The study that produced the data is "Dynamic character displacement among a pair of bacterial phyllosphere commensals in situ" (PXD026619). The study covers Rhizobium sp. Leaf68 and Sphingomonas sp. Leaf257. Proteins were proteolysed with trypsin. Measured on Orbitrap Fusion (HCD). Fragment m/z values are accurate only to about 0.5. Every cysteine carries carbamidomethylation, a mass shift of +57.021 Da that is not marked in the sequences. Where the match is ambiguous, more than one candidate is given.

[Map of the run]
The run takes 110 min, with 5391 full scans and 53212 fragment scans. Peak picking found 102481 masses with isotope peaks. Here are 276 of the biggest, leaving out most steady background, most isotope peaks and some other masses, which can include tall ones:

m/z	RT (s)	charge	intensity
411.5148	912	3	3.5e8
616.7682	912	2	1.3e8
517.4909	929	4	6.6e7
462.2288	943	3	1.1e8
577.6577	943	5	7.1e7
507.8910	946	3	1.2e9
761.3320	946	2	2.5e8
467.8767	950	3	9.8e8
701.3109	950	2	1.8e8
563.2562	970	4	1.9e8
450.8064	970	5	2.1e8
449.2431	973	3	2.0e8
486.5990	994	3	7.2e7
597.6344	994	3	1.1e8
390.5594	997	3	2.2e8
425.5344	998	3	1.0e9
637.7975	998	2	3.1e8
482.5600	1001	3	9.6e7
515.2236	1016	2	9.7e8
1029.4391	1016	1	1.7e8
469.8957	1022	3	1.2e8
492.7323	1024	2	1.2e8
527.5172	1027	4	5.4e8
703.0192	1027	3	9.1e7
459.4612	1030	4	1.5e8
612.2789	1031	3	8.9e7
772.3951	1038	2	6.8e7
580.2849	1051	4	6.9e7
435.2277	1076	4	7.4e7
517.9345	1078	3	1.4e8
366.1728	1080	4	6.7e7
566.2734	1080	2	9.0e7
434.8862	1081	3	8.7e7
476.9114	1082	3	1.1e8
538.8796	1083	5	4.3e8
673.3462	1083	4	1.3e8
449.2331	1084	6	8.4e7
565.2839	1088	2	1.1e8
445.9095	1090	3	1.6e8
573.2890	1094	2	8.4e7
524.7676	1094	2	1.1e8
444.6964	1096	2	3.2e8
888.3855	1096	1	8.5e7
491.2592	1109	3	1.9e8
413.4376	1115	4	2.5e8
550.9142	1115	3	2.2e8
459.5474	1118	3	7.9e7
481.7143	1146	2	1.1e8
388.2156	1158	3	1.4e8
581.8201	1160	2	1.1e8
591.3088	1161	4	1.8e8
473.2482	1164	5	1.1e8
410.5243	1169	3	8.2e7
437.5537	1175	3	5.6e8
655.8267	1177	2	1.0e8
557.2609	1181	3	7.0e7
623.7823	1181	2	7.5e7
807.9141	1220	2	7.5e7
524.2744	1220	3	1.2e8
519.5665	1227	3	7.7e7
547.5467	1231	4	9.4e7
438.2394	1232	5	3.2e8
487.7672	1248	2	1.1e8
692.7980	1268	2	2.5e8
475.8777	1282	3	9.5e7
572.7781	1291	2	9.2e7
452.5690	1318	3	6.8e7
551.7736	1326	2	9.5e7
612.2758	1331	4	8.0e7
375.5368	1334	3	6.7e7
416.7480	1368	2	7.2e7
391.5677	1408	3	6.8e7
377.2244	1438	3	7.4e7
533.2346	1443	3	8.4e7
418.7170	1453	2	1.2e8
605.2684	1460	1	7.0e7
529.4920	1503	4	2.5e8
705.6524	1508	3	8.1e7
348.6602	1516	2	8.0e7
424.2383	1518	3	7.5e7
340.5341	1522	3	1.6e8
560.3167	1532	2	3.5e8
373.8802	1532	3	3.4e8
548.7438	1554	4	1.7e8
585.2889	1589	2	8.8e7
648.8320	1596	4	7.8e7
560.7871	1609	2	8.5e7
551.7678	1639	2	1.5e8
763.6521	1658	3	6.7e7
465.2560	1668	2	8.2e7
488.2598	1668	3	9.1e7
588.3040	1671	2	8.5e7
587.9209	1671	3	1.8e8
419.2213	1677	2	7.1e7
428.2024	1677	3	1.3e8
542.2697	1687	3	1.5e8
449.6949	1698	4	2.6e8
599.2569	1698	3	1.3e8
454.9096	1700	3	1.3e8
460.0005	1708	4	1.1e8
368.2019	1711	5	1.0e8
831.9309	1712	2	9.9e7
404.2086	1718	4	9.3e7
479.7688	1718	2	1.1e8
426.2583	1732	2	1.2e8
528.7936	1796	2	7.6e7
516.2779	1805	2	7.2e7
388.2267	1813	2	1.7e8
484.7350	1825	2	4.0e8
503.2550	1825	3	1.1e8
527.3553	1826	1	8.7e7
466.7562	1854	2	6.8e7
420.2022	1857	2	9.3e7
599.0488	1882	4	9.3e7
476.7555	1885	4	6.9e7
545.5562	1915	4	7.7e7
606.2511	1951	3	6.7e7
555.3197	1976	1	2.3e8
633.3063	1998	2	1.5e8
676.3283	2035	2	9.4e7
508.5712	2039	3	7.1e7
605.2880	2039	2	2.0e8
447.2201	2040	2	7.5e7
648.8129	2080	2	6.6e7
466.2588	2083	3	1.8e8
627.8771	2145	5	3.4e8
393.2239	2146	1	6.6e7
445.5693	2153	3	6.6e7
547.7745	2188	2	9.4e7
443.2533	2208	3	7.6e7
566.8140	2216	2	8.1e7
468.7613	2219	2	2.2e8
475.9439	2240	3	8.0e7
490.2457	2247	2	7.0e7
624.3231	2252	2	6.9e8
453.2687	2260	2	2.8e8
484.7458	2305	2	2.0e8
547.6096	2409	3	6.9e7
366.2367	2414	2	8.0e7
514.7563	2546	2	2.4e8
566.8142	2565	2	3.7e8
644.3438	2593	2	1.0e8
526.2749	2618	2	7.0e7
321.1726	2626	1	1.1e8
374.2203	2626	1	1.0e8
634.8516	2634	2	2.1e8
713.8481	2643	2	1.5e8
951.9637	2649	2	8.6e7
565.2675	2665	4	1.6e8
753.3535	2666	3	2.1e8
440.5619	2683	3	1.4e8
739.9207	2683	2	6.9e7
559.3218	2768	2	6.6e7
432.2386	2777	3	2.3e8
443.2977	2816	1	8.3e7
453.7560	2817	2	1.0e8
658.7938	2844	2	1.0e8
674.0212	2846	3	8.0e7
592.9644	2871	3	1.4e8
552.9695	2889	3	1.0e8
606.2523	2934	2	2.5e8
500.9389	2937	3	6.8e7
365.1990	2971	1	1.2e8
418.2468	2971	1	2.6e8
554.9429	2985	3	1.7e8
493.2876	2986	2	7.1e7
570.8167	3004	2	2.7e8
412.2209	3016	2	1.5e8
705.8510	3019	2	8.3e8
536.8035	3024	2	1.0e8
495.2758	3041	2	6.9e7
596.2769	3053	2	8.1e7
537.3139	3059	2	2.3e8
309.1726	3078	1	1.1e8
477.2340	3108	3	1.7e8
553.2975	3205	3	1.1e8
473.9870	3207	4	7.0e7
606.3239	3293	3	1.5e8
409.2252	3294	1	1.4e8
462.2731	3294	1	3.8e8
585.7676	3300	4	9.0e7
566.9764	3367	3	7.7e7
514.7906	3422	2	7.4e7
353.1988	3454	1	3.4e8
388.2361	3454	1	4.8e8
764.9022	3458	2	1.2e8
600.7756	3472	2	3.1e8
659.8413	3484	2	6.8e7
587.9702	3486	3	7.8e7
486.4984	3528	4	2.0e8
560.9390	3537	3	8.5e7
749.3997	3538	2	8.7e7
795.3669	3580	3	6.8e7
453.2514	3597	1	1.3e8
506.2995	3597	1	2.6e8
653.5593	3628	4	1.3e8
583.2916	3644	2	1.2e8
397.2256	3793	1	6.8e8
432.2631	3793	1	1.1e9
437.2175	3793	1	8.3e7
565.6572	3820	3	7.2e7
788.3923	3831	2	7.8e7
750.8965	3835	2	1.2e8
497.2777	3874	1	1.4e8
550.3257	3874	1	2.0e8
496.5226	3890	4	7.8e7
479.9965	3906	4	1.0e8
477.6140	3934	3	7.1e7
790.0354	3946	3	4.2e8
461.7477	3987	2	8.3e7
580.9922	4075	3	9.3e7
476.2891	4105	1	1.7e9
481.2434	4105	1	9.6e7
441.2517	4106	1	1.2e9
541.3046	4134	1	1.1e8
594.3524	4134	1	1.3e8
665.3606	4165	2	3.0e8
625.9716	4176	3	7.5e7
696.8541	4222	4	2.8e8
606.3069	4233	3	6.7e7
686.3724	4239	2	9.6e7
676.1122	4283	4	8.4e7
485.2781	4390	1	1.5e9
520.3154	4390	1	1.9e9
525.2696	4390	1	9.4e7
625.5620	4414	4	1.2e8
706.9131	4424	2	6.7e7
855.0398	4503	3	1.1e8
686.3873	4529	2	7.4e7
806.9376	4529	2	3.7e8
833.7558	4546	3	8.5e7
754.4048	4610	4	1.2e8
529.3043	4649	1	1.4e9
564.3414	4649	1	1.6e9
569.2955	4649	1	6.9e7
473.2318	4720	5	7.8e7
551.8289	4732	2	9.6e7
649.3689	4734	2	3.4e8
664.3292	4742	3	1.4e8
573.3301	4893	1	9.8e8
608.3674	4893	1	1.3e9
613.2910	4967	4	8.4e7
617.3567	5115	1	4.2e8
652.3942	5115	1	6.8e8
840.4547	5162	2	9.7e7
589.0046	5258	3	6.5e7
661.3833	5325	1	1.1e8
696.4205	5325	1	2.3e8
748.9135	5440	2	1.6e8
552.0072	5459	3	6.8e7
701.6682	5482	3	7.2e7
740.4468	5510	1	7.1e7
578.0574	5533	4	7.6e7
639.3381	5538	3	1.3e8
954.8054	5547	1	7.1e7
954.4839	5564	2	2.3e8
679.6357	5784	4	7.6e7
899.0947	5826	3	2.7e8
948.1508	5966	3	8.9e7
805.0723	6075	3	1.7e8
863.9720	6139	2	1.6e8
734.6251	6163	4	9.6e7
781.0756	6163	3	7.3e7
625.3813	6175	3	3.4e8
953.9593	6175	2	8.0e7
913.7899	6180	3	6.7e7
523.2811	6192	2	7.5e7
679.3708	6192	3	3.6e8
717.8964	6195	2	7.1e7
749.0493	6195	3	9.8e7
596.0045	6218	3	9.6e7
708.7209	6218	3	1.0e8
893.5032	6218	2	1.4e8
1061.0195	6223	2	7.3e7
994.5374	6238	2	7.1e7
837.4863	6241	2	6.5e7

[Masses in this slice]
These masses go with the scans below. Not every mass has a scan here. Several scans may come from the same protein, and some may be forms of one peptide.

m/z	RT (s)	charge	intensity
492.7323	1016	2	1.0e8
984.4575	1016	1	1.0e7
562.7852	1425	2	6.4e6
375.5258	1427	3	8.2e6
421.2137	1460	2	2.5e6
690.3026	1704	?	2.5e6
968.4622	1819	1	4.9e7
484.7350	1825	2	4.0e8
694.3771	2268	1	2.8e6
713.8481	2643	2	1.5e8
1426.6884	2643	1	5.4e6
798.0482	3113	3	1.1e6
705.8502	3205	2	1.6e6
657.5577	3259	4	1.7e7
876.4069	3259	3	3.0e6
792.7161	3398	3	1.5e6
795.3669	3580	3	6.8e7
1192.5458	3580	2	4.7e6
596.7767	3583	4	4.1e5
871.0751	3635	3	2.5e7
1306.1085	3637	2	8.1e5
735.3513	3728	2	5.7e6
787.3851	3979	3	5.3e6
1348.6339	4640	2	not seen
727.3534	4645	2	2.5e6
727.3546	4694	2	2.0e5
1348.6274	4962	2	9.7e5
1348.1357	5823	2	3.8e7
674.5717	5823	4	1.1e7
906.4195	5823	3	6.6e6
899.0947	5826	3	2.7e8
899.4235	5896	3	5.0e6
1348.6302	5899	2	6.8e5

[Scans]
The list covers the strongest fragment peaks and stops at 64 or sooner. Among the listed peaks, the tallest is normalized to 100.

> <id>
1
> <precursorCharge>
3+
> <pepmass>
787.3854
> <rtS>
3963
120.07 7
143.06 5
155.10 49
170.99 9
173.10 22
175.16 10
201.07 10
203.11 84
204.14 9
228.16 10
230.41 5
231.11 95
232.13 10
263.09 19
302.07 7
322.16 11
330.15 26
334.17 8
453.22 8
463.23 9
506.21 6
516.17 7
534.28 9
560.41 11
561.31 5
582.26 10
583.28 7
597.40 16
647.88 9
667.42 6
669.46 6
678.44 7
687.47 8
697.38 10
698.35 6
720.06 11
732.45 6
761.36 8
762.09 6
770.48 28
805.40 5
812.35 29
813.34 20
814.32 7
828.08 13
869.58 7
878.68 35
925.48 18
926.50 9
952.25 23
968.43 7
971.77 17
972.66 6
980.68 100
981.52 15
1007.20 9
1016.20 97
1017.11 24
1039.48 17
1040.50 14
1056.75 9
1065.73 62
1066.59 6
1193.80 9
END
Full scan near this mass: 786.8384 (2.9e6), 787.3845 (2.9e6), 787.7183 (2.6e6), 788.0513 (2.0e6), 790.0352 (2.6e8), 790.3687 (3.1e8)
Ion assignments: 120.07 imm. F, 175.16 y1, 203.11 a2, 231.11 b2, 302.07 a3, 330.15 b3, 560.41 y5, 561.31 y5 M+1, 597.40 y10++, 647.88 y11++, 667.42 y12-H2O++, 678.44 a7, 720.06 y13++, 761.36 y14-H2O++, 770.48 y14++, 805.40 y7, 828.08 y15++, 869.58 y16-H2O++, 878.68 y16++, 952.25 y17++, 968.43 y8, 980.68 y18++, 1007.20 y19-H2O++, 1016.20 y19++, 1056.75 y20-H2O++, 1065.73 y20++, 1193.80 y10
Proposed peptide: VMVAGFTDTSGTPKYNMGLSQR [almost certain, 99%]
Source protein: OmpA family protein (N4G62_03365, A0ABU5LM94, Sphingomonas sanguinis)

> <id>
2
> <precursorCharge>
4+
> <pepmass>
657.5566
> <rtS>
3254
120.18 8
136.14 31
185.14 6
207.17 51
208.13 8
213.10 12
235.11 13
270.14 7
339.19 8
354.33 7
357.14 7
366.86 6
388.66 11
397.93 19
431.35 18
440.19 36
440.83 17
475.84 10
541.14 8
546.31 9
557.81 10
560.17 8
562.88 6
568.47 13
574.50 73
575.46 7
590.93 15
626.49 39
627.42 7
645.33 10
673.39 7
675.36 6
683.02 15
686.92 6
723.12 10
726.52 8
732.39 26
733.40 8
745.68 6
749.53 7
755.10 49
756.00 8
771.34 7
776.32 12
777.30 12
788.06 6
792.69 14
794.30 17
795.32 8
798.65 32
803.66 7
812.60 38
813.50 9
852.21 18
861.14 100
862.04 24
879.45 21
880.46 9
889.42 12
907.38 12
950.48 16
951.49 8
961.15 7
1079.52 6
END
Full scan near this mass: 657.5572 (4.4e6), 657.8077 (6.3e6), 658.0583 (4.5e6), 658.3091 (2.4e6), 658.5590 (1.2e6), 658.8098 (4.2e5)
Ion assignments: 120.18 imm. F, 136.14 imm. Y, 207.17 a2, 235.11 b2, 366.86 y6++, 397.93 b7++, 440.19 y7++, 475.84 y8++, 546.31 y4, 560.17 b10++, 574.50 y16+++, 590.93 y10++, 626.49 y11++, 675.36 y5, 683.02 y12++, 726.52 y13++, 732.39 y6, 733.40 y6 M+1, 755.10 y14++, 776.32 b7-H2O, 794.30 b7, 795.32 b7 M+1, 798.65 y22+++, 812.60 y15++, 861.14 y16++, 879.45 y7, 880.46 y7 M+1, 889.42 b8-H2O, 907.38 b8, 950.48 y8, 951.49 y8 M+1, 961.15 y18++, 1079.52 y9
Proposed peptide: AYM[+15.9949]TSHSIPDGSIATEAFGEQRDK [almost certain, 99%]
Source protein: OmpA family protein (N4G62_03365, A0ABU5LM94, Sphingomonas sanguinis)

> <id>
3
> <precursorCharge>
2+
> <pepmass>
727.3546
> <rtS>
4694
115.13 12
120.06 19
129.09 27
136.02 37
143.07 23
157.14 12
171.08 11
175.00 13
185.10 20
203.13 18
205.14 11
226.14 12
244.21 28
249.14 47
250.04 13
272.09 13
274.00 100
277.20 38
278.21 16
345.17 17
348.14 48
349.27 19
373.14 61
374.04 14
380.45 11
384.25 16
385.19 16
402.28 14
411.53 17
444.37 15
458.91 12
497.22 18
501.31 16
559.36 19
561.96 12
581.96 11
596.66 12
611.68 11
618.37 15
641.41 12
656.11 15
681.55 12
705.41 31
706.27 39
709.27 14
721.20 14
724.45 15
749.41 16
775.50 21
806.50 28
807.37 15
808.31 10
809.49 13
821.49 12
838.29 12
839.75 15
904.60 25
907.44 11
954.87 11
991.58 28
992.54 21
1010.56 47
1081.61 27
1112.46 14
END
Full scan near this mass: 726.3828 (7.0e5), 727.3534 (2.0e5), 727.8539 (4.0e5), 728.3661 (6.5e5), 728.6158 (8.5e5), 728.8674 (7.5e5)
Ion assignments: 115.13 a1, 120.06 imm. F, 129.09 y1-H2O, 143.07 b1, 226.14 y2-H2O, 244.21 y2, 274.00 b2, 345.17 y3 or a3, 373.14 b3, 374.04 b3 M+1, 384.25 y4-H2O, 385.19 y4-NH3, 402.28 y4, 444.37 b4, 501.31 b5, 705.41 y7, 749.41 b7, 806.50 y8, 807.37 y8 M+1, 1010.56 y10, 1081.61 y11
Proposed peptide: [+43.0058]-VMVAGFTDTSGTPK [highly likely, 90%]
Source protein: OmpA family protein (N4G62_03365, A0ABU5LM94, Sphingomonas sanguinis)

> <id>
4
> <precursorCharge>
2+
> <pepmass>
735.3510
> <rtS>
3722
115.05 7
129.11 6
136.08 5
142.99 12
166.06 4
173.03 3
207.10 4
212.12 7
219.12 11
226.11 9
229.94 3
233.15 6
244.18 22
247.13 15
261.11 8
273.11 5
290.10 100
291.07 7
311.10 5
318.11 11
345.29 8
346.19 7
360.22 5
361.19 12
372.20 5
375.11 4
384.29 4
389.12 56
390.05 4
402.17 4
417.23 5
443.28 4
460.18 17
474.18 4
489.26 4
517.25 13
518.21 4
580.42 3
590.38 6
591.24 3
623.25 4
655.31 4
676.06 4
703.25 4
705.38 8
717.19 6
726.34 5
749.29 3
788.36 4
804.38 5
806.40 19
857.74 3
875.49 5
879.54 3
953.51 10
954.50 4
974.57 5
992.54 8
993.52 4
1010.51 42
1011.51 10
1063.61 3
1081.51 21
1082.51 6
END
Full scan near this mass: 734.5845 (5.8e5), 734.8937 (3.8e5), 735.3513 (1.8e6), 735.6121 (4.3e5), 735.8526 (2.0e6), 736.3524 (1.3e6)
Compared with scan 3, the neutral mass is about 15.99 Da heavier. Shared peaks include scan 3's b1, y2, y4, y7, y8, y10 and y11. Shifted by that mass: that scan's b2 to 290.10, b3 to 389.12, b4 to 460.18, b5 to 517.25.
Ion assignments: 115.05 a1, 129.11 y1-H2O, 142.99 b1, 226.11 y2-H2O, 244.18 y2, 290.10 b2, 345.29 y3, 361.19 a3, 384.29 y4-H2O, 389.12 b3, 390.05 b3 M+1, 402.17 y4, 460.18 b4, 517.25 b5, 518.21 b5 M+1, 590.38 y6, 591.24 y6 M+1, 705.38 y7, 726.34 p-H2O++, 788.36 y8-H2O, 806.40 y8, 953.51 y9, 954.50 y9 M+1, 992.54 y10-H2O, 1010.51 y10, 1011.51 y10 M+1, 1063.61 y11-H2O, 1081.51 y11, 1082.51 y11 M+1
Proposed peptide: [+43.0058]-VM[+15.9949]VAGFTDTSGTPK [highly likely, 90%]
Source protein: OmpA family protein (N4G62_03365, A0ABU5LM94, Sphingomonas sanguinis)

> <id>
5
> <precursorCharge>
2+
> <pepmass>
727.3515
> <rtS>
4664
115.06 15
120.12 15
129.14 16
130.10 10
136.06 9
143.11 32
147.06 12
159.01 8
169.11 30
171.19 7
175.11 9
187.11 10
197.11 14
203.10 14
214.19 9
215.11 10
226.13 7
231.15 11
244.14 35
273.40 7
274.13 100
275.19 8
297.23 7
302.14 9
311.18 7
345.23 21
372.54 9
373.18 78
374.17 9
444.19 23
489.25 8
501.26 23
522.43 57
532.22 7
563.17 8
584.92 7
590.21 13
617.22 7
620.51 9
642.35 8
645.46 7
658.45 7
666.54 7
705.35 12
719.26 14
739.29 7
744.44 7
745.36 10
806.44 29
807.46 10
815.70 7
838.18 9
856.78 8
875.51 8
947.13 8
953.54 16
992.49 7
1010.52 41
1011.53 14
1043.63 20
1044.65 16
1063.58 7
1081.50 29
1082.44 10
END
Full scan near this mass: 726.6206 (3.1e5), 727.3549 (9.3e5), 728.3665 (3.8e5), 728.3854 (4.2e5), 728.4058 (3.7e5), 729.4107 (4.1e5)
The same precursor as scan 3. Recurring here: scan 3's b3, b4, b5, y2, y7, y8, y10 and y11.
Ion assignments: 115.06 a1, 120.12 imm. F, 129.14 y1-H2O, 143.11 b1, 147.06 y1, 226.13 y2-H2O, 244.14 y2, 274.13 b2, 345.23 y3 or a3, 373.18 b3, 374.17 b3 M+1, 444.19 b4, 489.25 y5, 501.26 b5, 532.22 y11-H2O++, 590.21 y6, 705.35 y7, 806.44 y8, 807.46 y8 M+1, 953.54 y9, 992.49 y10-H2O, 1010.52 y10, 1011.53 y10 M+1, 1063.58 y11-H2O, 1081.50 y11, 1082.44 y11 M+1
Proposed peptide: [+43.0058]-VMVAGFTDTSGTPK [highly likely, 90%]
Source protein: OmpA family protein (N4G62_03365, A0ABU5LM94, Sphingomonas sanguinis)

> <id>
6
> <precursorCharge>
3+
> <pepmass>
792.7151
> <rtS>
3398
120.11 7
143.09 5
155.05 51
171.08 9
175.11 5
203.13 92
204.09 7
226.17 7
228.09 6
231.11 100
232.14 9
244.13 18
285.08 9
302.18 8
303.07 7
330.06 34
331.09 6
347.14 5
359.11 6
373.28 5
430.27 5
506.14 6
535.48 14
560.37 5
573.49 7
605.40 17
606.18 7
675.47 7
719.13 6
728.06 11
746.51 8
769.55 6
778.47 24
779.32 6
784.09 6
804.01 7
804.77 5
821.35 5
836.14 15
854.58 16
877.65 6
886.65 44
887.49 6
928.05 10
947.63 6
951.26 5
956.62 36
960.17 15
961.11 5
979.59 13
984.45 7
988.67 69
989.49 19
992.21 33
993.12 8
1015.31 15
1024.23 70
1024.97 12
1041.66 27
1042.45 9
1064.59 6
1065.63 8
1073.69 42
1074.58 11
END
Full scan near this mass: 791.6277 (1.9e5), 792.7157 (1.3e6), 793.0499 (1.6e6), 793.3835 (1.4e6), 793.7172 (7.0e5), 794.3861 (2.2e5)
Relative to scan 1, the neutral mass is about 15.99 Da heavier. The peaks in common include scan 1's b2, b3, y1 and y5. Shifted by that mass, divided by the ion's charge: scan 1's y8 to 984.45, y13++ to 728.06, y15++ to 836.14, y16++ to 886.65, y17++ to 960.17.
Ion assignments: 120.11 imm. F, 175.11 y1, 203.13 a2, 231.11 b2, 285.08 y2-H2O, 302.18 a3, 330.06 b3, 430.27 a5, 560.37 y5, 605.40 b6, 728.06 y13++, 778.47 y14++ or b15++, 836.14 y15++, 886.65 y16++, 960.17 y17++, 979.59 y18-H2O++, 984.45 y8, 988.67 y18++, 1024.23 y19++, 1073.69 y20++
Proposed peptide: VMVAGFTDTSGTPKYNM[+15.9949]GLSQR [almost certain, 99%]
Source protein: OmpA family protein (N4G62_03365, A0ABU5LM94, Sphingomonas sanguinis)

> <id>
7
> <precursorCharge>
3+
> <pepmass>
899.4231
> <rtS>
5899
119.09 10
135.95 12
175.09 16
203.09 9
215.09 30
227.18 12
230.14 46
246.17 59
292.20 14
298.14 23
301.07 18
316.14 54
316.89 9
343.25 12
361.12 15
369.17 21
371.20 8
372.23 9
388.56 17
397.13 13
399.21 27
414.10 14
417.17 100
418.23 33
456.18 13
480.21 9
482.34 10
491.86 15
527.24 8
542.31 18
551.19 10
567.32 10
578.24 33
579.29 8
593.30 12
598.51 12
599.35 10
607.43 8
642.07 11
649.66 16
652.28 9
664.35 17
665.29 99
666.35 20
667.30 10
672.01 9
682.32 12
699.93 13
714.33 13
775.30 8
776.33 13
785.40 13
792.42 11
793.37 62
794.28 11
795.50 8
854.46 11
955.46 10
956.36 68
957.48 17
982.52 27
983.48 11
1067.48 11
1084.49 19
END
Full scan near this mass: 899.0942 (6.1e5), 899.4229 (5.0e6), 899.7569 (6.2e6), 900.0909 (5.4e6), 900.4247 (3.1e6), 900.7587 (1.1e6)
Ion assignments: 135.95 imm. Y, 175.09 y1, 203.09 b2, 246.17 y2, 298.14 b3-H2O, 316.14 b3, 361.12 y3, 397.13 y7++, 399.21 b4-H2O, 417.17 b4, 418.23 y4, 578.24 y5, 579.29 y5 M+1, 593.30 y10++, 598.51 b12-H2O++, 607.43 b12++, 664.35 b13++, 665.29 y6, 666.35 y6 M+1, 699.93 b14++, 714.33 b7, 775.30 y7-H2O, 776.33 y7-NH3, 785.40 b8, 793.37 y7, 794.28 y7 M+1, 956.36 y8, 957.48 y8 M+1, 1084.49 y9
Proposed peptide: SDITPEAASILDNAITQYQSCGN[+0.9840]AR [almost certain, 98%]
Source protein: OmpA family protein (N4G62_03365, A0ABU5LM94, Sphingomonas sanguinis)

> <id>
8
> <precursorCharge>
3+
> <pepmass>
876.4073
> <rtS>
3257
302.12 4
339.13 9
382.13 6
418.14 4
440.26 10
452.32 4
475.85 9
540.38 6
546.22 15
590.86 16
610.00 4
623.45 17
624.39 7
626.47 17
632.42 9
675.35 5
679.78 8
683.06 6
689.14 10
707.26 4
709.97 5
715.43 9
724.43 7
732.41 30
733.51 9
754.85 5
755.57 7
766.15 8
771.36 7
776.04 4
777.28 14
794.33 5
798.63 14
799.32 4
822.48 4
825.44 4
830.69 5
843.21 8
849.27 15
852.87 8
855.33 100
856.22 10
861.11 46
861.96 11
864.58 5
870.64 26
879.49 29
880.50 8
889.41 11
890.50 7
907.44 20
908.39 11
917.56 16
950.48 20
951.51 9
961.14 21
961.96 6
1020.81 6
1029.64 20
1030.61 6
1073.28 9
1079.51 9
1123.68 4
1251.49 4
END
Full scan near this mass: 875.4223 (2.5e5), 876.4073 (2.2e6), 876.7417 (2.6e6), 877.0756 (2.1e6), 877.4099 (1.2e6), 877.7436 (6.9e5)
Same neutral mass as scan 2, in a different charge state and at about the same time. The peaks in common include scan 2's y9, y10++, y11++, y12++, y14++, y16++, y18++ and y22+++.
Ion assignments: 382.13 b3, 418.14 y3, 440.26 y7++, 475.85 y8++, 540.38 y9++, 546.22 y4, 590.86 y10++, 623.45 b12-H2O++, 626.47 y11++, 632.42 b12++, 675.35 y5, 683.06 y12++, 689.14 b13++, 707.26 b6, 715.43 b14-H2O++ or y6-NH3, 724.43 b14++, 732.41 y6, 733.51 y6 M+1, 754.85 y14++, 794.33 b7, 798.63 y22+++, 861.11 y16++, 870.64 p-H2O+++, 879.49 y7, 880.50 y7 M+1, 889.41 b8-H2O, 890.50 b8-H2O M+1, 907.44 b8, 908.39 b8 M+1, 917.56 y17++, 950.48 y8, 951.51 y8 M+1, 961.14 y18++, 1029.64 y19++, 1073.28 y20++, 1079.51 y9, 1123.68 y21++, 1251.49 y11
Proposed peptide: AYM[+15.9949]TSHSIPDGSIATEAFGEQRDK [almost certain, 99%]
Source protein: OmpA family protein (N4G62_03365, A0ABU5LM94, Sphingomonas sanguinis)

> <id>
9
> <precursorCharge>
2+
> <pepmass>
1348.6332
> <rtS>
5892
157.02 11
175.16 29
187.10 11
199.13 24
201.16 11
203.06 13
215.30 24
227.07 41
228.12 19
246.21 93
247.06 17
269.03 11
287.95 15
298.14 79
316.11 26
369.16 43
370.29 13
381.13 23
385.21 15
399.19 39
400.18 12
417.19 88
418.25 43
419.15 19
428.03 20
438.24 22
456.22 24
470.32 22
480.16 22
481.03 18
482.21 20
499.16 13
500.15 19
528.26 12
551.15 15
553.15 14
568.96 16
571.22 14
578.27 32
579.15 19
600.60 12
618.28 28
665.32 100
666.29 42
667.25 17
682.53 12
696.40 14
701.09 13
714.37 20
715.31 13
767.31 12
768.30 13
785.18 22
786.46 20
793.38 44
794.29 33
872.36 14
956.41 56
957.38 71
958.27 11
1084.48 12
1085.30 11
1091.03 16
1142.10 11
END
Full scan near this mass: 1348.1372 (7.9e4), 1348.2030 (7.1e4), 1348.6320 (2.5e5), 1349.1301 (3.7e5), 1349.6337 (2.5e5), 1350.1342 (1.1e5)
Same neutral mass as scan 7, at another charge and at about the same time. Shared peaks include that scan's y1, y2, y4, y5, y6, y7, y8 and y9.
Ion assignments: 175.16 y1, 203.06 b2, 246.21 y2, 298.14 b3-H2O, 316.11 b3, 399.19 b4-H2O, 400.18 b4-H2O M+1, 417.19 b4, 418.25 y4, 578.27 y5, 665.32 y6, 666.29 y6 M+1, 696.40 b7-H2O, 714.37 b7, 767.31 b8-H2O, 793.38 y7, 872.36 b9, 956.41 y8, 1084.48 y9
Proposed peptide: SDITPEAASILDNAITQYQSCGN[+0.9840]AR [almost certain, 98%]
Source protein: OmpA family protein (N4G62_03365, A0ABU5LM94, Sphingomonas sanguinis)

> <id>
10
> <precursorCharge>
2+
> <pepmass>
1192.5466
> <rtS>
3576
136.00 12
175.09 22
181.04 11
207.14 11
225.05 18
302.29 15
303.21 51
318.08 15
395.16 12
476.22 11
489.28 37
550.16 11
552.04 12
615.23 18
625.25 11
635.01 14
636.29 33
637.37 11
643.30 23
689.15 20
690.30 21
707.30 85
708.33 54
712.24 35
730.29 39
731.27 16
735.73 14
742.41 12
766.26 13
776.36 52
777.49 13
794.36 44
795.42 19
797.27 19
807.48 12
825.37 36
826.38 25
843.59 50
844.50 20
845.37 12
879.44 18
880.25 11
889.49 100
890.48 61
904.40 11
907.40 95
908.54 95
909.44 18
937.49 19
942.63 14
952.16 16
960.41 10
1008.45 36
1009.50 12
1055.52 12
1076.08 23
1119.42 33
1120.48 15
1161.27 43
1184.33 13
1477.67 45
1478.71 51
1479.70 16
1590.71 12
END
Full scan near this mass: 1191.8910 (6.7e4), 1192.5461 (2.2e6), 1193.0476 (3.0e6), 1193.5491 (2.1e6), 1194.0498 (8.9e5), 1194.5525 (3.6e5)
Relative to scan 2, this peptide measures about 243.12 Da lighter. Recurring here: that scan's b7 and b8. Moved by the same mass: scan 2's y4 to 303.21 (y2 here), y6 to 489.28 (y4 here), y7 to 636.29 (y5 here).
Ion assignments: 136.00 imm. Y, 175.09 y1, 207.14 a2, 303.21 y2, 489.28 y4, 636.29 y5, 637.37 y5 M+1, 690.30 y6-NH3, 707.30 y6 or b6, 766.26 a7, 776.36 b7-H2O, 777.49 b7-H2O M+1, 794.36 b7, 795.42 b7 M+1, 879.44 a8, 907.40 b8, 937.49 y8, 942.63 y18-H2O++, 1008.45 y9, 1009.50 y9 M+1, 1119.42 b10, 1120.48 b10 M+1, 1477.67 y14, 1478.71 y14 M+1, 1590.71 y15
Proposed peptide: AYM[+15.9949]TSHSIPDGSIATEAFGEQR [highly likely, 90%]
Source protein: OmpA family protein (N4G62_03365, A0ABU5LM94, Sphingomonas sanguinis)

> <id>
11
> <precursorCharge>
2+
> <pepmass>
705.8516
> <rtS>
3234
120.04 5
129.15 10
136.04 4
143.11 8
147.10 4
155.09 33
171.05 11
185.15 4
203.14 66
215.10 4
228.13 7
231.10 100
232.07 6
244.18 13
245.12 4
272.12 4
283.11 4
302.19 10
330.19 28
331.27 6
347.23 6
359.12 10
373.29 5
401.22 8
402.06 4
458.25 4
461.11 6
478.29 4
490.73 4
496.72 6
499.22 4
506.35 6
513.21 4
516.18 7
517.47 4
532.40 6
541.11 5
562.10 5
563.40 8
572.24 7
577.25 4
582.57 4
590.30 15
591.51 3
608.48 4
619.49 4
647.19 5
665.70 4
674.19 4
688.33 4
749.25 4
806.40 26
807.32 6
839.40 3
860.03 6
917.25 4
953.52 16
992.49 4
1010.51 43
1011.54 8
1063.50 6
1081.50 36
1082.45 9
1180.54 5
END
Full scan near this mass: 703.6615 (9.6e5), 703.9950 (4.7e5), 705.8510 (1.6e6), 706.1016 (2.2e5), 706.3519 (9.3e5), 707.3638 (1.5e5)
Relative to scan 5, the neutral mass is about 43.00 Da lighter. Shared peaks include scan 5's y1, y2, y6, y8, y9, y10 and y11. Moved by the same mass: that scan's b2 to 231.10, b3 to 330.19, b4 to 401.22, b5 to 458.25.
Ion assignments: 120.04 imm. F, 129.15 y1-H2O, 147.10 y1, 203.14 a2, 231.10 b2, 244.18 y2, 302.19 a3, 330.19 b3, 373.29 a4, 401.22 b4, 458.25 b5, 572.24 y6-H2O, 577.25 a6, 590.30 y6, 806.40 y8, 807.32 y8 M+1, 953.52 y9, 1010.51 y10, 1011.54 y10 M+1, 1063.50 y11-H2O, 1081.50 y11, 1082.45 y11 M+1, 1180.54 y12
Proposed peptide: VMVAGFTDTSGTPK [almost certain, 99%]
Source protein: OmpA family protein (N4G62_03365, A0ABU5LM94, Sphingomonas sanguinis)

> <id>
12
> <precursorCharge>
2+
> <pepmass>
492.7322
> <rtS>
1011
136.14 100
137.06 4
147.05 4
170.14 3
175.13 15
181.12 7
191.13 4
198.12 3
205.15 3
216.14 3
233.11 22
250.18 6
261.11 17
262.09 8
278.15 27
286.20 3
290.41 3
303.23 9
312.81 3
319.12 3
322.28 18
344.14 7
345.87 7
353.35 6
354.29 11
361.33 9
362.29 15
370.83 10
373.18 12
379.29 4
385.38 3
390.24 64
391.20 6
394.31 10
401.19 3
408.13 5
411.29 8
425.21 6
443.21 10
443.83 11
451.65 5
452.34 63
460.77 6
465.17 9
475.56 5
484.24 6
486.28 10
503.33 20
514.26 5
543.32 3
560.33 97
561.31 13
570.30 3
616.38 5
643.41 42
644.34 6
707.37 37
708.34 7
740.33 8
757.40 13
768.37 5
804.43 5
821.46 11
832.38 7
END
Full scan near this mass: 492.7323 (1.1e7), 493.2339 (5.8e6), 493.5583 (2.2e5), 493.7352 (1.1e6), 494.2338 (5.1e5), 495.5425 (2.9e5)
Ion assignments: 175.13 y1, 250.18 a2, 261.11 b2-NH3, 278.15 b2, 286.20 y2-NH3, 303.23 y2, 354.29 y6++, 373.18 y3-NH3, 390.24 y3, 391.20 y3 M+1, 408.13 b3-NH3, 411.29 y7++, 425.21 b3, 465.17 b4-NH3, 486.28 y4-NH3, 503.33 y4, 543.32 y5-NH3, 560.33 y5, 561.31 y5 M+1, 707.37 y6, 708.34 y6 M+1, 804.43 y7-NH3, 821.46 y7
Proposed peptide: YNM[+15.9949]GLSQR [almost certain, 99%]
Source protein: OmpA family protein (N4G62_03365, A0ABU5LM94, Sphingomonas sanguinis)

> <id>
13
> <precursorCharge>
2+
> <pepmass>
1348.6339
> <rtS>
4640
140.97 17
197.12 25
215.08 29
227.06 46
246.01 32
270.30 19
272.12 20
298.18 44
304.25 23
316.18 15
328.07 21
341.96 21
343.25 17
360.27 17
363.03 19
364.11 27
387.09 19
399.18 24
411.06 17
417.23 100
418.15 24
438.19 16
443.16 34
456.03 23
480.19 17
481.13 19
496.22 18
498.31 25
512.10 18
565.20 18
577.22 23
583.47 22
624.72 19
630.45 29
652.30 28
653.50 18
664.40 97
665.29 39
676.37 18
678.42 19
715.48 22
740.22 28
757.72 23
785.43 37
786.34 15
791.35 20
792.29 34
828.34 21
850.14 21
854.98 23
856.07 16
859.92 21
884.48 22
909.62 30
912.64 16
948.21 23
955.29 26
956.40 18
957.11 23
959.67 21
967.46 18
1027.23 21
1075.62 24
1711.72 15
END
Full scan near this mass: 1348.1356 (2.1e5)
Ion assignments: 246.01 y2, 298.18 b3-H2O, 316.18 b3, 343.25 y3-NH3, 360.27 y3, 399.18 b4-H2O or y4-H2O, 417.23 y4 or b4, 496.22 b5-H2O, 577.22 y5, 664.40 y6, 665.29 y6 M+1, 785.43 b8, 786.34 b8 M+1, 792.29 y7, 912.64 y16++, 955.29 y8, 956.40 y8 M+1, 967.46 b10-H2O, 1027.23 y19++
Proposed peptide: SDITPEAASILDNAITQYQSCGNAR selected as M+1 [less likely, 35%]; or SDITPEAASILDN[+0.9840]AITQYQSCGNAR [less likely, 30%]; or SDITPEAASILDNAITQYQSCGN[+0.9840]AR [less likely, 10%]; or SDITPEAASILDNAITQ[+0.9840]YQSCGNAR [less likely, 10%]
Source protein: OmpA family protein (N4G62_03365, A0ABU5LM94, Sphingomonas sanguinis)

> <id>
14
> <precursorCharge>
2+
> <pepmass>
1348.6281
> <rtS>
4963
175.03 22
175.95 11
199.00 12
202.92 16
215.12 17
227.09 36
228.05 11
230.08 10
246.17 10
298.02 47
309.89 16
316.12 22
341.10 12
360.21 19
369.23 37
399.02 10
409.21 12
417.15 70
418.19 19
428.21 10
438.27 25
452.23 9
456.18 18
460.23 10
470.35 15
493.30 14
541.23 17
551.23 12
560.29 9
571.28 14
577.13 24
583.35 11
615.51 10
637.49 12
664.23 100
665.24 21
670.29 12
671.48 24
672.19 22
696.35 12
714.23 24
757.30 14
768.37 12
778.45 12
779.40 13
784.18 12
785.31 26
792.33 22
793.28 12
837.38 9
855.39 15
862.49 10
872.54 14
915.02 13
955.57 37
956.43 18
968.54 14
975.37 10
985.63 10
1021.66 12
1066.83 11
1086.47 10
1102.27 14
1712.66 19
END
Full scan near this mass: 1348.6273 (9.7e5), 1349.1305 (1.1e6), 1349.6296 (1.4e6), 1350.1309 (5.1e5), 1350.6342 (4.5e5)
Same neutral mass as scan 7, in a different charge state, but 16 min earlier. A modification may sit on another residue here, which would move the fragments between the two sites. Shared peaks include that scan's b2, b3, b7, b8 and y2.
Ion assignments: 175.03 y1 or a2, 202.92 b2, 246.17 y2, 298.02 b3-H2O, 316.12 b3, 360.21 y3, 417.15 y4 or b4, 577.13 y5, 664.23 y6, 665.24 y6 M+1, 696.35 b7-H2O, 714.23 b7, 757.30 a8, 785.31 b8, 792.33 y7, 793.28 y7 M+1, 955.57 y8
Proposed peptide: SDITPEAASILDN[+0.9840]AITQYQSCGNAR [about even, 55%]; or SDITPEAASILDNAITQYQSCGN[+0.9840]AR [less likely, 20%]; or SDITPEAASILDNAITQ[+0.9840]YQSCGNAR [less likely, 10%]
Source protein: OmpA family protein (N4G62_03365, A0ABU5LM94, Sphingomonas sanguinis)

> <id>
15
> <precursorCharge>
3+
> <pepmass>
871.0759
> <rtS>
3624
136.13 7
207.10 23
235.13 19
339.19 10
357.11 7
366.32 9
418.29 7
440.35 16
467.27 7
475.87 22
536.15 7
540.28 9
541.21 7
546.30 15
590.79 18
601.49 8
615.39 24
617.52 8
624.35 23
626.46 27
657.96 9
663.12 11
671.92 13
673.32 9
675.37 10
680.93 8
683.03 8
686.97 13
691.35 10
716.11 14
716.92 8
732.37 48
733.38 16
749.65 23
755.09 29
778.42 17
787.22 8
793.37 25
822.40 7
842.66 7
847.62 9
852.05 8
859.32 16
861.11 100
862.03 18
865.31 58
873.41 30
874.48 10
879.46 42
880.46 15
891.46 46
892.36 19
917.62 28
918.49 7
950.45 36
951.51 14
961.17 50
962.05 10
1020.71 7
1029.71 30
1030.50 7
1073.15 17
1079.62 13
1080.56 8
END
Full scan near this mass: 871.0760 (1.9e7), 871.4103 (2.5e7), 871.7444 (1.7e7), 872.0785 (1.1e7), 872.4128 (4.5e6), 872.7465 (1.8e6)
Compared with scan 2, this peptide measures about 15.99 Da lighter. Recurring here: scan 2's y8++, y9, y10++, y11++, y12++, y14++, y16++ and y18++. Shifted by that mass, divided by the ion's charge: that scan's b7 to 778.42, b8 to 891.46, y22+++ to 793.37.
Ion assignments: 136.13 imm. Y, 207.10 a2, 235.13 b2, 418.29 y3, 440.35 y7++, 467.27 b4, 475.87 y8++, 540.28 y9++, 546.30 y4, 590.79 y10++, 615.39 b12-H2O++, 624.35 b12++, 626.46 y11++, 671.92 b13-H2O++, 673.32 b6-H2O, 675.37 y5, 680.93 b13++, 683.03 y12++, 686.97 y19+++, 691.35 b6, 732.37 y6, 733.38 y6 M+1, 749.65 y21+++, 755.09 y14++, 778.42 b7, 793.37 y22+++, 847.62 y23+++, 852.05 y16-H2O++, 861.11 y16++, 865.31 p-H2O+++, 873.41 b8-H2O, 874.48 b8-H2O M+1, 879.46 y7, 880.46 y7 M+1, 891.46 b8, 892.36 b8 M+1, 917.62 y17++, 950.45 y8, 951.51 y8 M+1, 961.17 y18++, 1020.71 y19-H2O++, 1029.71 y19++, 1073.15 y20++, 1079.62 y9, 1080.56 y9 M+1
Proposed peptide: AYMTSHSIPDGSIATEAFGEQRDK [almost certain, 99%]
Source protein: OmpA family protein (N4G62_03365, A0ABU5LM94, Sphingomonas sanguinis)

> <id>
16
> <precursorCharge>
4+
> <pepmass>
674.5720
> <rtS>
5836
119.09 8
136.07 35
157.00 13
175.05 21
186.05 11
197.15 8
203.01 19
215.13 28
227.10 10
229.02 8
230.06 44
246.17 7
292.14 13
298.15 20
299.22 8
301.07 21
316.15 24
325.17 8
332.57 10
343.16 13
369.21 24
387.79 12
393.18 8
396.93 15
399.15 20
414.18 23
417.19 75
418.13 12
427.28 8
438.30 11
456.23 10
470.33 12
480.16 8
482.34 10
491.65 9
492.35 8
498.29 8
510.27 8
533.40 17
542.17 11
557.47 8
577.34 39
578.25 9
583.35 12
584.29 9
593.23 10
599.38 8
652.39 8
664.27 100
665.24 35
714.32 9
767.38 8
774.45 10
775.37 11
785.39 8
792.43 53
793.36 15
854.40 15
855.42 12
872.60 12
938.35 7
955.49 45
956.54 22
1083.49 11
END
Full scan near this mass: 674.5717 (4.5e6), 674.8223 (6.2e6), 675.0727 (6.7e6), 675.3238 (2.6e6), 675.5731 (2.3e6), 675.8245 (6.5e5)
Compared with scan 7, the neutral mass is about 0.99 Da lighter. Shared peaks include scan 7's b2, b3, b7, b8 and y2.
Ion assignments: 136.07 imm. Y, 175.05 y1 or a2, 203.01 b2, 246.17 y2, 298.15 b3-H2O, 316.15 b3, 343.16 y3-NH3, 393.18 b8++, 399.15 b4-H2O or y4-H2O, 417.19 y4 or b4, 577.34 y5, 578.25 y5 M+1, 664.27 y6, 665.24 y6 M+1, 714.32 b7, 767.38 b8-H2O, 785.39 b8, 792.43 y7, 793.36 y7 M+1, 854.40 b9-H2O, 938.35 y8-NH3, 955.49 y8, 956.54 y8 M+1, 1083.49 y9
Proposed peptide: SDITPEAASILDNAITQYQSCGNAR [almost certain, 99%]
Source protein: OmpA family protein (N4G62_03365, A0ABU5LM94, Sphingomonas sanguinis)

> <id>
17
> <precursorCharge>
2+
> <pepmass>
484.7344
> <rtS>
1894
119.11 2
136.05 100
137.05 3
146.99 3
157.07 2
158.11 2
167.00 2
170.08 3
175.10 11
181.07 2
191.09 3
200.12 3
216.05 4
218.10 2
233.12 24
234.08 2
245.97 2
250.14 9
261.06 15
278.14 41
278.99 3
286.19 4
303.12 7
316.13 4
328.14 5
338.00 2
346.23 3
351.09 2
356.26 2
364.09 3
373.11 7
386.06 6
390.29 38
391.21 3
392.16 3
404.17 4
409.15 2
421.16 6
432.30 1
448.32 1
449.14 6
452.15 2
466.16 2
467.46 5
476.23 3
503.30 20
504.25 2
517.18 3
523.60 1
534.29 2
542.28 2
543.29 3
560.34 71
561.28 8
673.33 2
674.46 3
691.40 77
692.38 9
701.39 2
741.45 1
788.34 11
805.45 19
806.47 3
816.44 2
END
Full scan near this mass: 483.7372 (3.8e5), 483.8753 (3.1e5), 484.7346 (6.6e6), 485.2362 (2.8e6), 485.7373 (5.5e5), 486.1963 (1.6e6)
Compared with scan 12, the neutral mass is about 16.00 Da lighter. Recurring here: scan 12's b2, y1, y2, y3, y4 and y5. Moved by the same mass, divided by the ion's charge: that scan's b3 to 409.15, y6 to 691.40, y6++ to 346.23, y7 to 805.45.
Ion assignments: 175.10 y1, 250.14 a2, 261.06 b2-NH3, 278.14 b2, 286.19 y2-NH3, 303.12 y2, 346.23 y6++, 390.29 y3, 392.16 b3-NH3, 409.15 b3, 449.14 b4-NH3, 466.16 b4, 503.30 y4, 504.25 y4 M+1, 543.29 y5-NH3, 560.34 y5, 673.33 y6-H2O, 691.40 y6, 692.38 y6 M+1, 788.34 y7-NH3, 805.45 y7, 806.47 y7 M+1
Proposed peptide: YNMGLSQR [almost certain, 99%]
Source protein: OmpA family protein (N4G62_03365, A0ABU5LM94, Sphingomonas sanguinis)

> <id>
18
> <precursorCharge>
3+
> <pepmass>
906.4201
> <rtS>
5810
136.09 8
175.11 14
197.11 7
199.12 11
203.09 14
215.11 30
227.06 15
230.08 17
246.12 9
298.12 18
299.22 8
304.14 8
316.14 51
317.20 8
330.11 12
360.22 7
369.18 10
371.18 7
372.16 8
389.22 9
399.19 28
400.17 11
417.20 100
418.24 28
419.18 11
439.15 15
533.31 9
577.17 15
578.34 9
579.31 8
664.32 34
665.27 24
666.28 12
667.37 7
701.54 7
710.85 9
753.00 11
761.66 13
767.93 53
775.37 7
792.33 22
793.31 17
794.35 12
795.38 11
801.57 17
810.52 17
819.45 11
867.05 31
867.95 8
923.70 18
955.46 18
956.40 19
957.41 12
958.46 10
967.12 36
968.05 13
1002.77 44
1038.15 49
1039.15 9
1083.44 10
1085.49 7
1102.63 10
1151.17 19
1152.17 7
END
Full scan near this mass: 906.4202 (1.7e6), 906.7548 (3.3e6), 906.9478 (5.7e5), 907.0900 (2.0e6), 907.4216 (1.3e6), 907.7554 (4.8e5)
Compared with scan 16, this peptide measures about 21.98 Da heavier. Shared peaks include that scan's b2, b3, y2, y5, y6, y7, y8 and y9.
Ion assignments: 136.09 imm. Y, 175.11 y1, 203.09 b2, 246.12 y2, 298.12 b3-H2O, 316.14 b3, 360.22 y3, 389.22 a4, 399.19 b4-H2O or y4-H2O, 417.20 y4 or b4, 577.17 y5, 664.32 y6, 710.85 b14++, 775.37 y7-NH3, 792.33 y7, 810.52 y14++, 867.05 y15++, 923.70 y16++, 955.46 y8, 967.12 y17++, 1002.77 y18++, 1038.15 y19++, 1083.44 y9, 1102.63 y20++, 1151.17 y21++ or b21++
Proposed peptide: SDITPEAASILDNAITQYQSCGNAR with a sodium ion in place of a proton (+21.982 Da); the site is not settled [highly likely, 90%]
Source protein: OmpA family protein (N4G62_03365, A0ABU5LM94, Sphingomonas sanguinis)

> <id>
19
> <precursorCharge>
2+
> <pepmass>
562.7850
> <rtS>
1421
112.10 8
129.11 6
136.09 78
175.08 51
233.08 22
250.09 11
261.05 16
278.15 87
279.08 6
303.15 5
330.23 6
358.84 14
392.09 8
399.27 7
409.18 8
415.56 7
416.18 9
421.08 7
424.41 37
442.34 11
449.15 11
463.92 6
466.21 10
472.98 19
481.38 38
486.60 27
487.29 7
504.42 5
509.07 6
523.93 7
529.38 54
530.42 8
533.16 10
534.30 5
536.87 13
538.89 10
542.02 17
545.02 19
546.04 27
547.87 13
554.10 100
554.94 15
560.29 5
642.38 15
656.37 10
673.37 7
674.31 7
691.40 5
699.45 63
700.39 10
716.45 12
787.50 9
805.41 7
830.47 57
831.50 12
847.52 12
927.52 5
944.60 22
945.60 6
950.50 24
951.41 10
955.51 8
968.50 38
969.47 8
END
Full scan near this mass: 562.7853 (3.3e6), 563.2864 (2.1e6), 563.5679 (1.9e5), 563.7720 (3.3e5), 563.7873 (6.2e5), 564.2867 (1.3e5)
Compared with scan 17, the neutral mass is about 156.10 Da heavier. The peaks in common include scan 17's b2, b3, b4 and y1. Shifted by that mass, divided by the ion's charge: scan 17's y5 to 716.45 (y6 here), y6 to 847.52 (y7 here), y6++ to 424.41 (y7++ here).
Ion assignments: 175.08 y1, 250.09 a2, 261.05 b2-NH3, 278.15 b2, 330.23 y5++, 358.84 y6++, 392.09 b3-NH3, 409.18 b3, 424.41 y7++, 442.34 y3-NH3, 449.15 b4-NH3, 466.21 b4, 481.38 y8++, 554.10 p-H2O++, 642.38 y5-NH3, 716.45 y6, 847.52 y7, 950.50 b8, 951.41 b8 M+1
Proposed peptide: YNMGLSQRR [highly likely, 95%]
Source protein: OmpA family protein (N4G62_03365, A0ABU5LM94, Sphingomonas sanguinis)

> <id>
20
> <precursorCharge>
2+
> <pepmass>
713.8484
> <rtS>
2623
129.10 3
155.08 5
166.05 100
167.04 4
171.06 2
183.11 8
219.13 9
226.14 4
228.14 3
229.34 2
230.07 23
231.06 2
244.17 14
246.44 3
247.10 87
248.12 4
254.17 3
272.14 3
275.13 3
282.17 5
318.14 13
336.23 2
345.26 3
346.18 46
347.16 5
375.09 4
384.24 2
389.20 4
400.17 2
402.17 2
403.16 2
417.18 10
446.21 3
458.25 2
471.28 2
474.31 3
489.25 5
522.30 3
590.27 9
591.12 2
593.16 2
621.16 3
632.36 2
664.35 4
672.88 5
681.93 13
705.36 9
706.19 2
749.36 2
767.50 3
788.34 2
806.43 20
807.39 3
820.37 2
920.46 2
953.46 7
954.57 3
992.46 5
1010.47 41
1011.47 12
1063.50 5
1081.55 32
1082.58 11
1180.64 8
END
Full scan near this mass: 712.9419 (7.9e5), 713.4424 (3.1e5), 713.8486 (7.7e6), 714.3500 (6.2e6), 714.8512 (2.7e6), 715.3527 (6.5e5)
Relative to scan 11, this peptide measures about 15.99 Da heavier. Shared peaks include that scan's y2, y6, y8, y9, y10, y11 and y12. Moved by the same mass: scan 11's b2 to 247.10, b3 to 346.18, b4 to 417.18, b5 to 474.31.
Ion assignments: 129.10 y1-H2O, 219.13 a2, 226.14 y2-H2O, 230.07 b2-NH3, 244.17 y2, 247.10 b2, 318.14 a3, 345.26 y3, 346.18 b3, 384.24 y4-H2O, 389.20 a4, 402.17 y4, 417.18 b4, 446.21 a5, 471.28 y5-H2O, 474.31 b5, 489.25 y5, 590.27 y6, 591.12 y6 M+1, 621.16 b6, 664.35 y13++, 705.36 y7, 706.19 y7 M+1, 788.34 y8-H2O, 806.43 y8, 807.39 y8 M+1, 820.37 b8-NH3, 920.46 b9-H2O, 953.46 y9, 954.57 y9 M+1, 992.46 y10-H2O, 1010.47 y10, 1011.47 y10 M+1, 1063.50 y11-H2O, 1081.55 y11, 1180.64 y12
Proposed peptide: VM[+15.9949]VAGFTDTSGTPK [almost certain, 99%]
Source protein: OmpA family protein (N4G62_03365, A0ABU5LM94, Sphingomonas sanguinis)

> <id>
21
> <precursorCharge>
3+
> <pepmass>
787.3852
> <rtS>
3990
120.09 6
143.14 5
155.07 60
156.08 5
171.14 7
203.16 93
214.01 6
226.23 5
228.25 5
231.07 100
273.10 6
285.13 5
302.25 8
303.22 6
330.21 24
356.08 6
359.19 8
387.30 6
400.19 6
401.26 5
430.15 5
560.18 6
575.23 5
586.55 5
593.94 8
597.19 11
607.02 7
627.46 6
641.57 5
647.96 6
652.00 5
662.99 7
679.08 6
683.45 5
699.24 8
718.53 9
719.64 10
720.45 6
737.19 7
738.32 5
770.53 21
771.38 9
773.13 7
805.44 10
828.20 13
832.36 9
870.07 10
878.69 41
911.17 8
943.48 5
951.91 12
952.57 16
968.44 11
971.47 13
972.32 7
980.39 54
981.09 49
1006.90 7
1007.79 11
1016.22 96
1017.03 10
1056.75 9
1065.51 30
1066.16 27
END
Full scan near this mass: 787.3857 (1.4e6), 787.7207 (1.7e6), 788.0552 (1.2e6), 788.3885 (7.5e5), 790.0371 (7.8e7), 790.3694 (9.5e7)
The same precursor as scan 1 and at about the same time. Shared peaks include scan 1's y13++, y14++, y15++, y16++, y17++, y18++, y19++ and y20++.
Ion assignments: 120.09 imm. F, 203.16 a2, 231.07 b2, 285.13 y2-H2O, 302.25 a3, 330.21 b3, 560.18 y5, 575.23 b12-H2O++, 597.19 y10++, 719.64 y13++, 770.53 y14++, 805.44 y7, 828.20 y15++, 878.69 y16++, 951.91 y17++, 968.44 y8, 971.47 y18-H2O++, 980.39 y18++, 1016.22 y19++, 1065.51 y20++
Proposed peptide: VMVAGFTDTSGTPKYNMGLSQR [almost certain, 99%]
Source protein: OmpA family protein (N4G62_03365, A0ABU5LM94, Sphingomonas sanguinis)

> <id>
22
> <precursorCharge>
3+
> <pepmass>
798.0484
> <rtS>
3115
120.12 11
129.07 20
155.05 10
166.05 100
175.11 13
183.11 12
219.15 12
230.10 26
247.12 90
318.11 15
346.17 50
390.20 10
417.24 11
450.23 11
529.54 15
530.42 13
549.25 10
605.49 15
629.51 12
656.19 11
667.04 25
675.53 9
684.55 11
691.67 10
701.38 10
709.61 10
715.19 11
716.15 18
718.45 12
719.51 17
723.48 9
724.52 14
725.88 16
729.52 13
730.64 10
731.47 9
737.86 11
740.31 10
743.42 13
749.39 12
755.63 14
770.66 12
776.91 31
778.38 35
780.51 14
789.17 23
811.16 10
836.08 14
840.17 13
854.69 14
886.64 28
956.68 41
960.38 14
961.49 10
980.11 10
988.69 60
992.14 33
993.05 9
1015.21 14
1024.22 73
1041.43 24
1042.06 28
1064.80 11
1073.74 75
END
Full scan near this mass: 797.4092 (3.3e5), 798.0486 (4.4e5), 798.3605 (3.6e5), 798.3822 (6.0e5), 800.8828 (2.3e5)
Relative to scan 6, the neutral mass is about 16.00 Da heavier. Recurring here: scan 6's y1, y15++, y16++, y17++, y18++, y19++ and y20++. Moved by the same mass: scan 6's b2 to 247.12, b3 to 346.17.
Ion assignments: 120.12 imm. F, 175.11 y1, 219.15 a2, 247.12 b2, 318.11 a3, 346.17 b3, 390.20 y3, 417.24 b4, 605.49 y10++, 656.19 y11++, 684.55 y12++, 778.38 y14++, 836.08 y15++, 886.64 y16++, 960.38 y17++, 988.69 y18++, 1024.22 y19++, 1073.74 y20++
Proposed peptide: VM[+15.9949]VAGFTDTSGTPKYNM[+15.9949]GLSQR [almost certain, 99%]
Source protein: OmpA family protein (N4G62_03365, A0ABU5LM94, Sphingomonas sanguinis)

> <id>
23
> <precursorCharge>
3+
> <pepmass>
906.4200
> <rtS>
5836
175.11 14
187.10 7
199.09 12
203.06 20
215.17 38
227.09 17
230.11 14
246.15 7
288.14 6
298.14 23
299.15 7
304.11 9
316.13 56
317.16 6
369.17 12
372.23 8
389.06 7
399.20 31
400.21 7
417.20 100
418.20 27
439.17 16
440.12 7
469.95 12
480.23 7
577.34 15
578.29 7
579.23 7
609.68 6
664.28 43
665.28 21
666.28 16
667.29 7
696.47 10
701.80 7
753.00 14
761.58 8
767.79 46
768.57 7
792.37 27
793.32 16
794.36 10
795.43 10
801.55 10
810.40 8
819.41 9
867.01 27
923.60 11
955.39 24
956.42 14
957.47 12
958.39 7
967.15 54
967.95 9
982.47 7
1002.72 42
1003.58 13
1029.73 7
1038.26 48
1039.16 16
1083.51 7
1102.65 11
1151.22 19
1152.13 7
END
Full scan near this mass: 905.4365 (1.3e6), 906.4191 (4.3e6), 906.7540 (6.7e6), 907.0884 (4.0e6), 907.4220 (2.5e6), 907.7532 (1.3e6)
Same precursor as scan 18 and at about the same time. Shared peaks include that scan's y9, y14++, y15++, y16++, y17++, y18++, y19++ and y20++.
Ion assignments: 175.11 y1, 203.06 b2, 246.15 y2, 288.14 a3, 298.14 b3-H2O, 316.13 b3, 399.20 y4-H2O or b4-H2O, 417.20 y4 or b4, 577.34 y5, 578.29 y5 M+1, 664.28 y6, 665.28 y6 M+1, 701.80 b14-H2O++, 767.79 b15++, 792.37 y7, 793.32 y7 M+1, 810.40 y14++, 867.01 y15++, 923.60 y16++, 955.39 y8, 956.42 y8 M+1, 967.15 y17++, 1002.72 y18++, 1038.26 y19++, 1083.51 y9, 1102.65 y20++, 1151.22 y21++ or b21++
Proposed peptide: SDITPEAASILDNAITQYQSCGNAR + a sodium ion in place of a proton (+21.982 Da) (site open) [highly likely, 90%]
Source protein: OmpA family protein (N4G62_03365, A0ABU5LM94, Sphingomonas sanguinis)

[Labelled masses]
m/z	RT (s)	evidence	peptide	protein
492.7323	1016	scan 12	YNM[+15.9949]GLSQR	OmpA family protein (A0ABU5LM94)
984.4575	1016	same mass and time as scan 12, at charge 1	YNM[+15.9949]GLSQR	OmpA family protein (A0ABU5LM94)
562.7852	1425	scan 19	YNMGLSQRR	OmpA family protein (A0ABU5LM94)
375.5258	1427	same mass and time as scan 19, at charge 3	YNMGLSQRR	OmpA family protein (A0ABU5LM94)
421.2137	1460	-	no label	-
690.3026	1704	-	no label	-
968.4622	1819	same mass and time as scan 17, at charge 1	YNMGLSQR	OmpA family protein (A0ABU5LM94)
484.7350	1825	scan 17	YNMGLSQR	OmpA family protein (A0ABU5LM94)
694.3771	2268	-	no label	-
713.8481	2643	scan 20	VM[+15.9949]VAGFTDTSGTPK	OmpA family protein (A0ABU5LM94)
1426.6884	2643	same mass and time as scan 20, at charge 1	VM[+15.9949]VAGFTDTSGTPK	OmpA family protein (A0ABU5LM94)
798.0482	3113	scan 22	VM[+15.9949]VAGFTDTSGTPKYNM[+15.9949]GLSQR	OmpA family protein (A0ABU5LM94)
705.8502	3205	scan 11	VMVAGFTDTSGTPK	OmpA family protein (A0ABU5LM94)
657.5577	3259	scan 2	AYM[+15.9949]TSHSIPDGSIATEAFGEQRDK	OmpA family protein (A0ABU5LM94)
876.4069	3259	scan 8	AYM[+15.9949]TSHSIPDGSIATEAFGEQRDK	OmpA family protein (A0ABU5LM94)
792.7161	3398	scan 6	VMVAGFTDTSGTPKYNM[+15.9949]GLSQR	OmpA family protein (A0ABU5LM94)
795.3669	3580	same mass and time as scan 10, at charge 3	AYM[+15.9949]TSHSIPDGSIATEAFGEQR	OmpA family protein (A0ABU5LM94)
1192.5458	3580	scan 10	AYM[+15.9949]TSHSIPDGSIATEAFGEQR	OmpA family protein (A0ABU5LM94)
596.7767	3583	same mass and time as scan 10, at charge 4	AYM[+15.9949]TSHSIPDGSIATEAFGEQR	OmpA family protein (A0ABU5LM94)
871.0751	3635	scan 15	AYMTSHSIPDGSIATEAFGEQRDK	OmpA family protein (A0ABU5LM94)
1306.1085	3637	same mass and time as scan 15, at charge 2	AYMTSHSIPDGSIATEAFGEQRDK	OmpA family protein (A0ABU5LM94)
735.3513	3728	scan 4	[+43.0058]-VM[+15.9949]VAGFTDTSGTPK	OmpA family protein (A0ABU5LM94)
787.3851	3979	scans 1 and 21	VMVAGFTDTSGTPKYNMGLSQR	OmpA family protein (A0ABU5LM94)
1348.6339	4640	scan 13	SDITPEAASILDNAITQYQSCGNAR selected as M+1 (modification uncertain)	OmpA family protein (A0ABU5LM94)
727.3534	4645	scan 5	[+43.0058]-VMVAGFTDTSGTPK	OmpA family protein (A0ABU5LM94)
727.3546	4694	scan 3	[+43.0058]-VMVAGFTDTSGTPK	OmpA family protein (A0ABU5LM94)
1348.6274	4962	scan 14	SDITPEAASILDN[+0.9840]AITQYQSCGNAR (site uncertain)	OmpA family protein (A0ABU5LM94)
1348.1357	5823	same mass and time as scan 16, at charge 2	SDITPEAASILDNAITQYQSCGNAR	OmpA family protein (A0ABU5LM94)
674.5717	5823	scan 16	SDITPEAASILDNAITQYQSCGNAR	OmpA family protein (A0ABU5LM94)
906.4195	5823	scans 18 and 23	SDITPEAASILDNAITQYQSCGNAR and a sodium ion in place of a proton (+21.982 Da), position not fixed by the fragments	OmpA family protein (A0ABU5LM94)
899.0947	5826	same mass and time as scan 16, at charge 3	SDITPEAASILDNAITQYQSCGNAR	OmpA family protein (A0ABU5LM94)
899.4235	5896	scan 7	SDITPEAASILDNAITQYQSCGN[+0.9840]AR	OmpA family protein (A0ABU5LM94)
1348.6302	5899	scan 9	SDITPEAASILDNAITQYQSCGN[+0.9840]AR	OmpA family protein (A0ABU5LM94)

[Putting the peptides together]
- Scans 1, 2, 3, 4, 5, 6, 7, 8, 9, 10, 11, 12, 13, 14, 15, 16, 17, 18, 19, 20, 21, 22 and 23: 7 peptides of OmpA family protein (N4G62_03365, A0ABU5LM94, Sphingomonas sanguinis). These scans cover residues 272-319 and 325-348 of its 375 residues.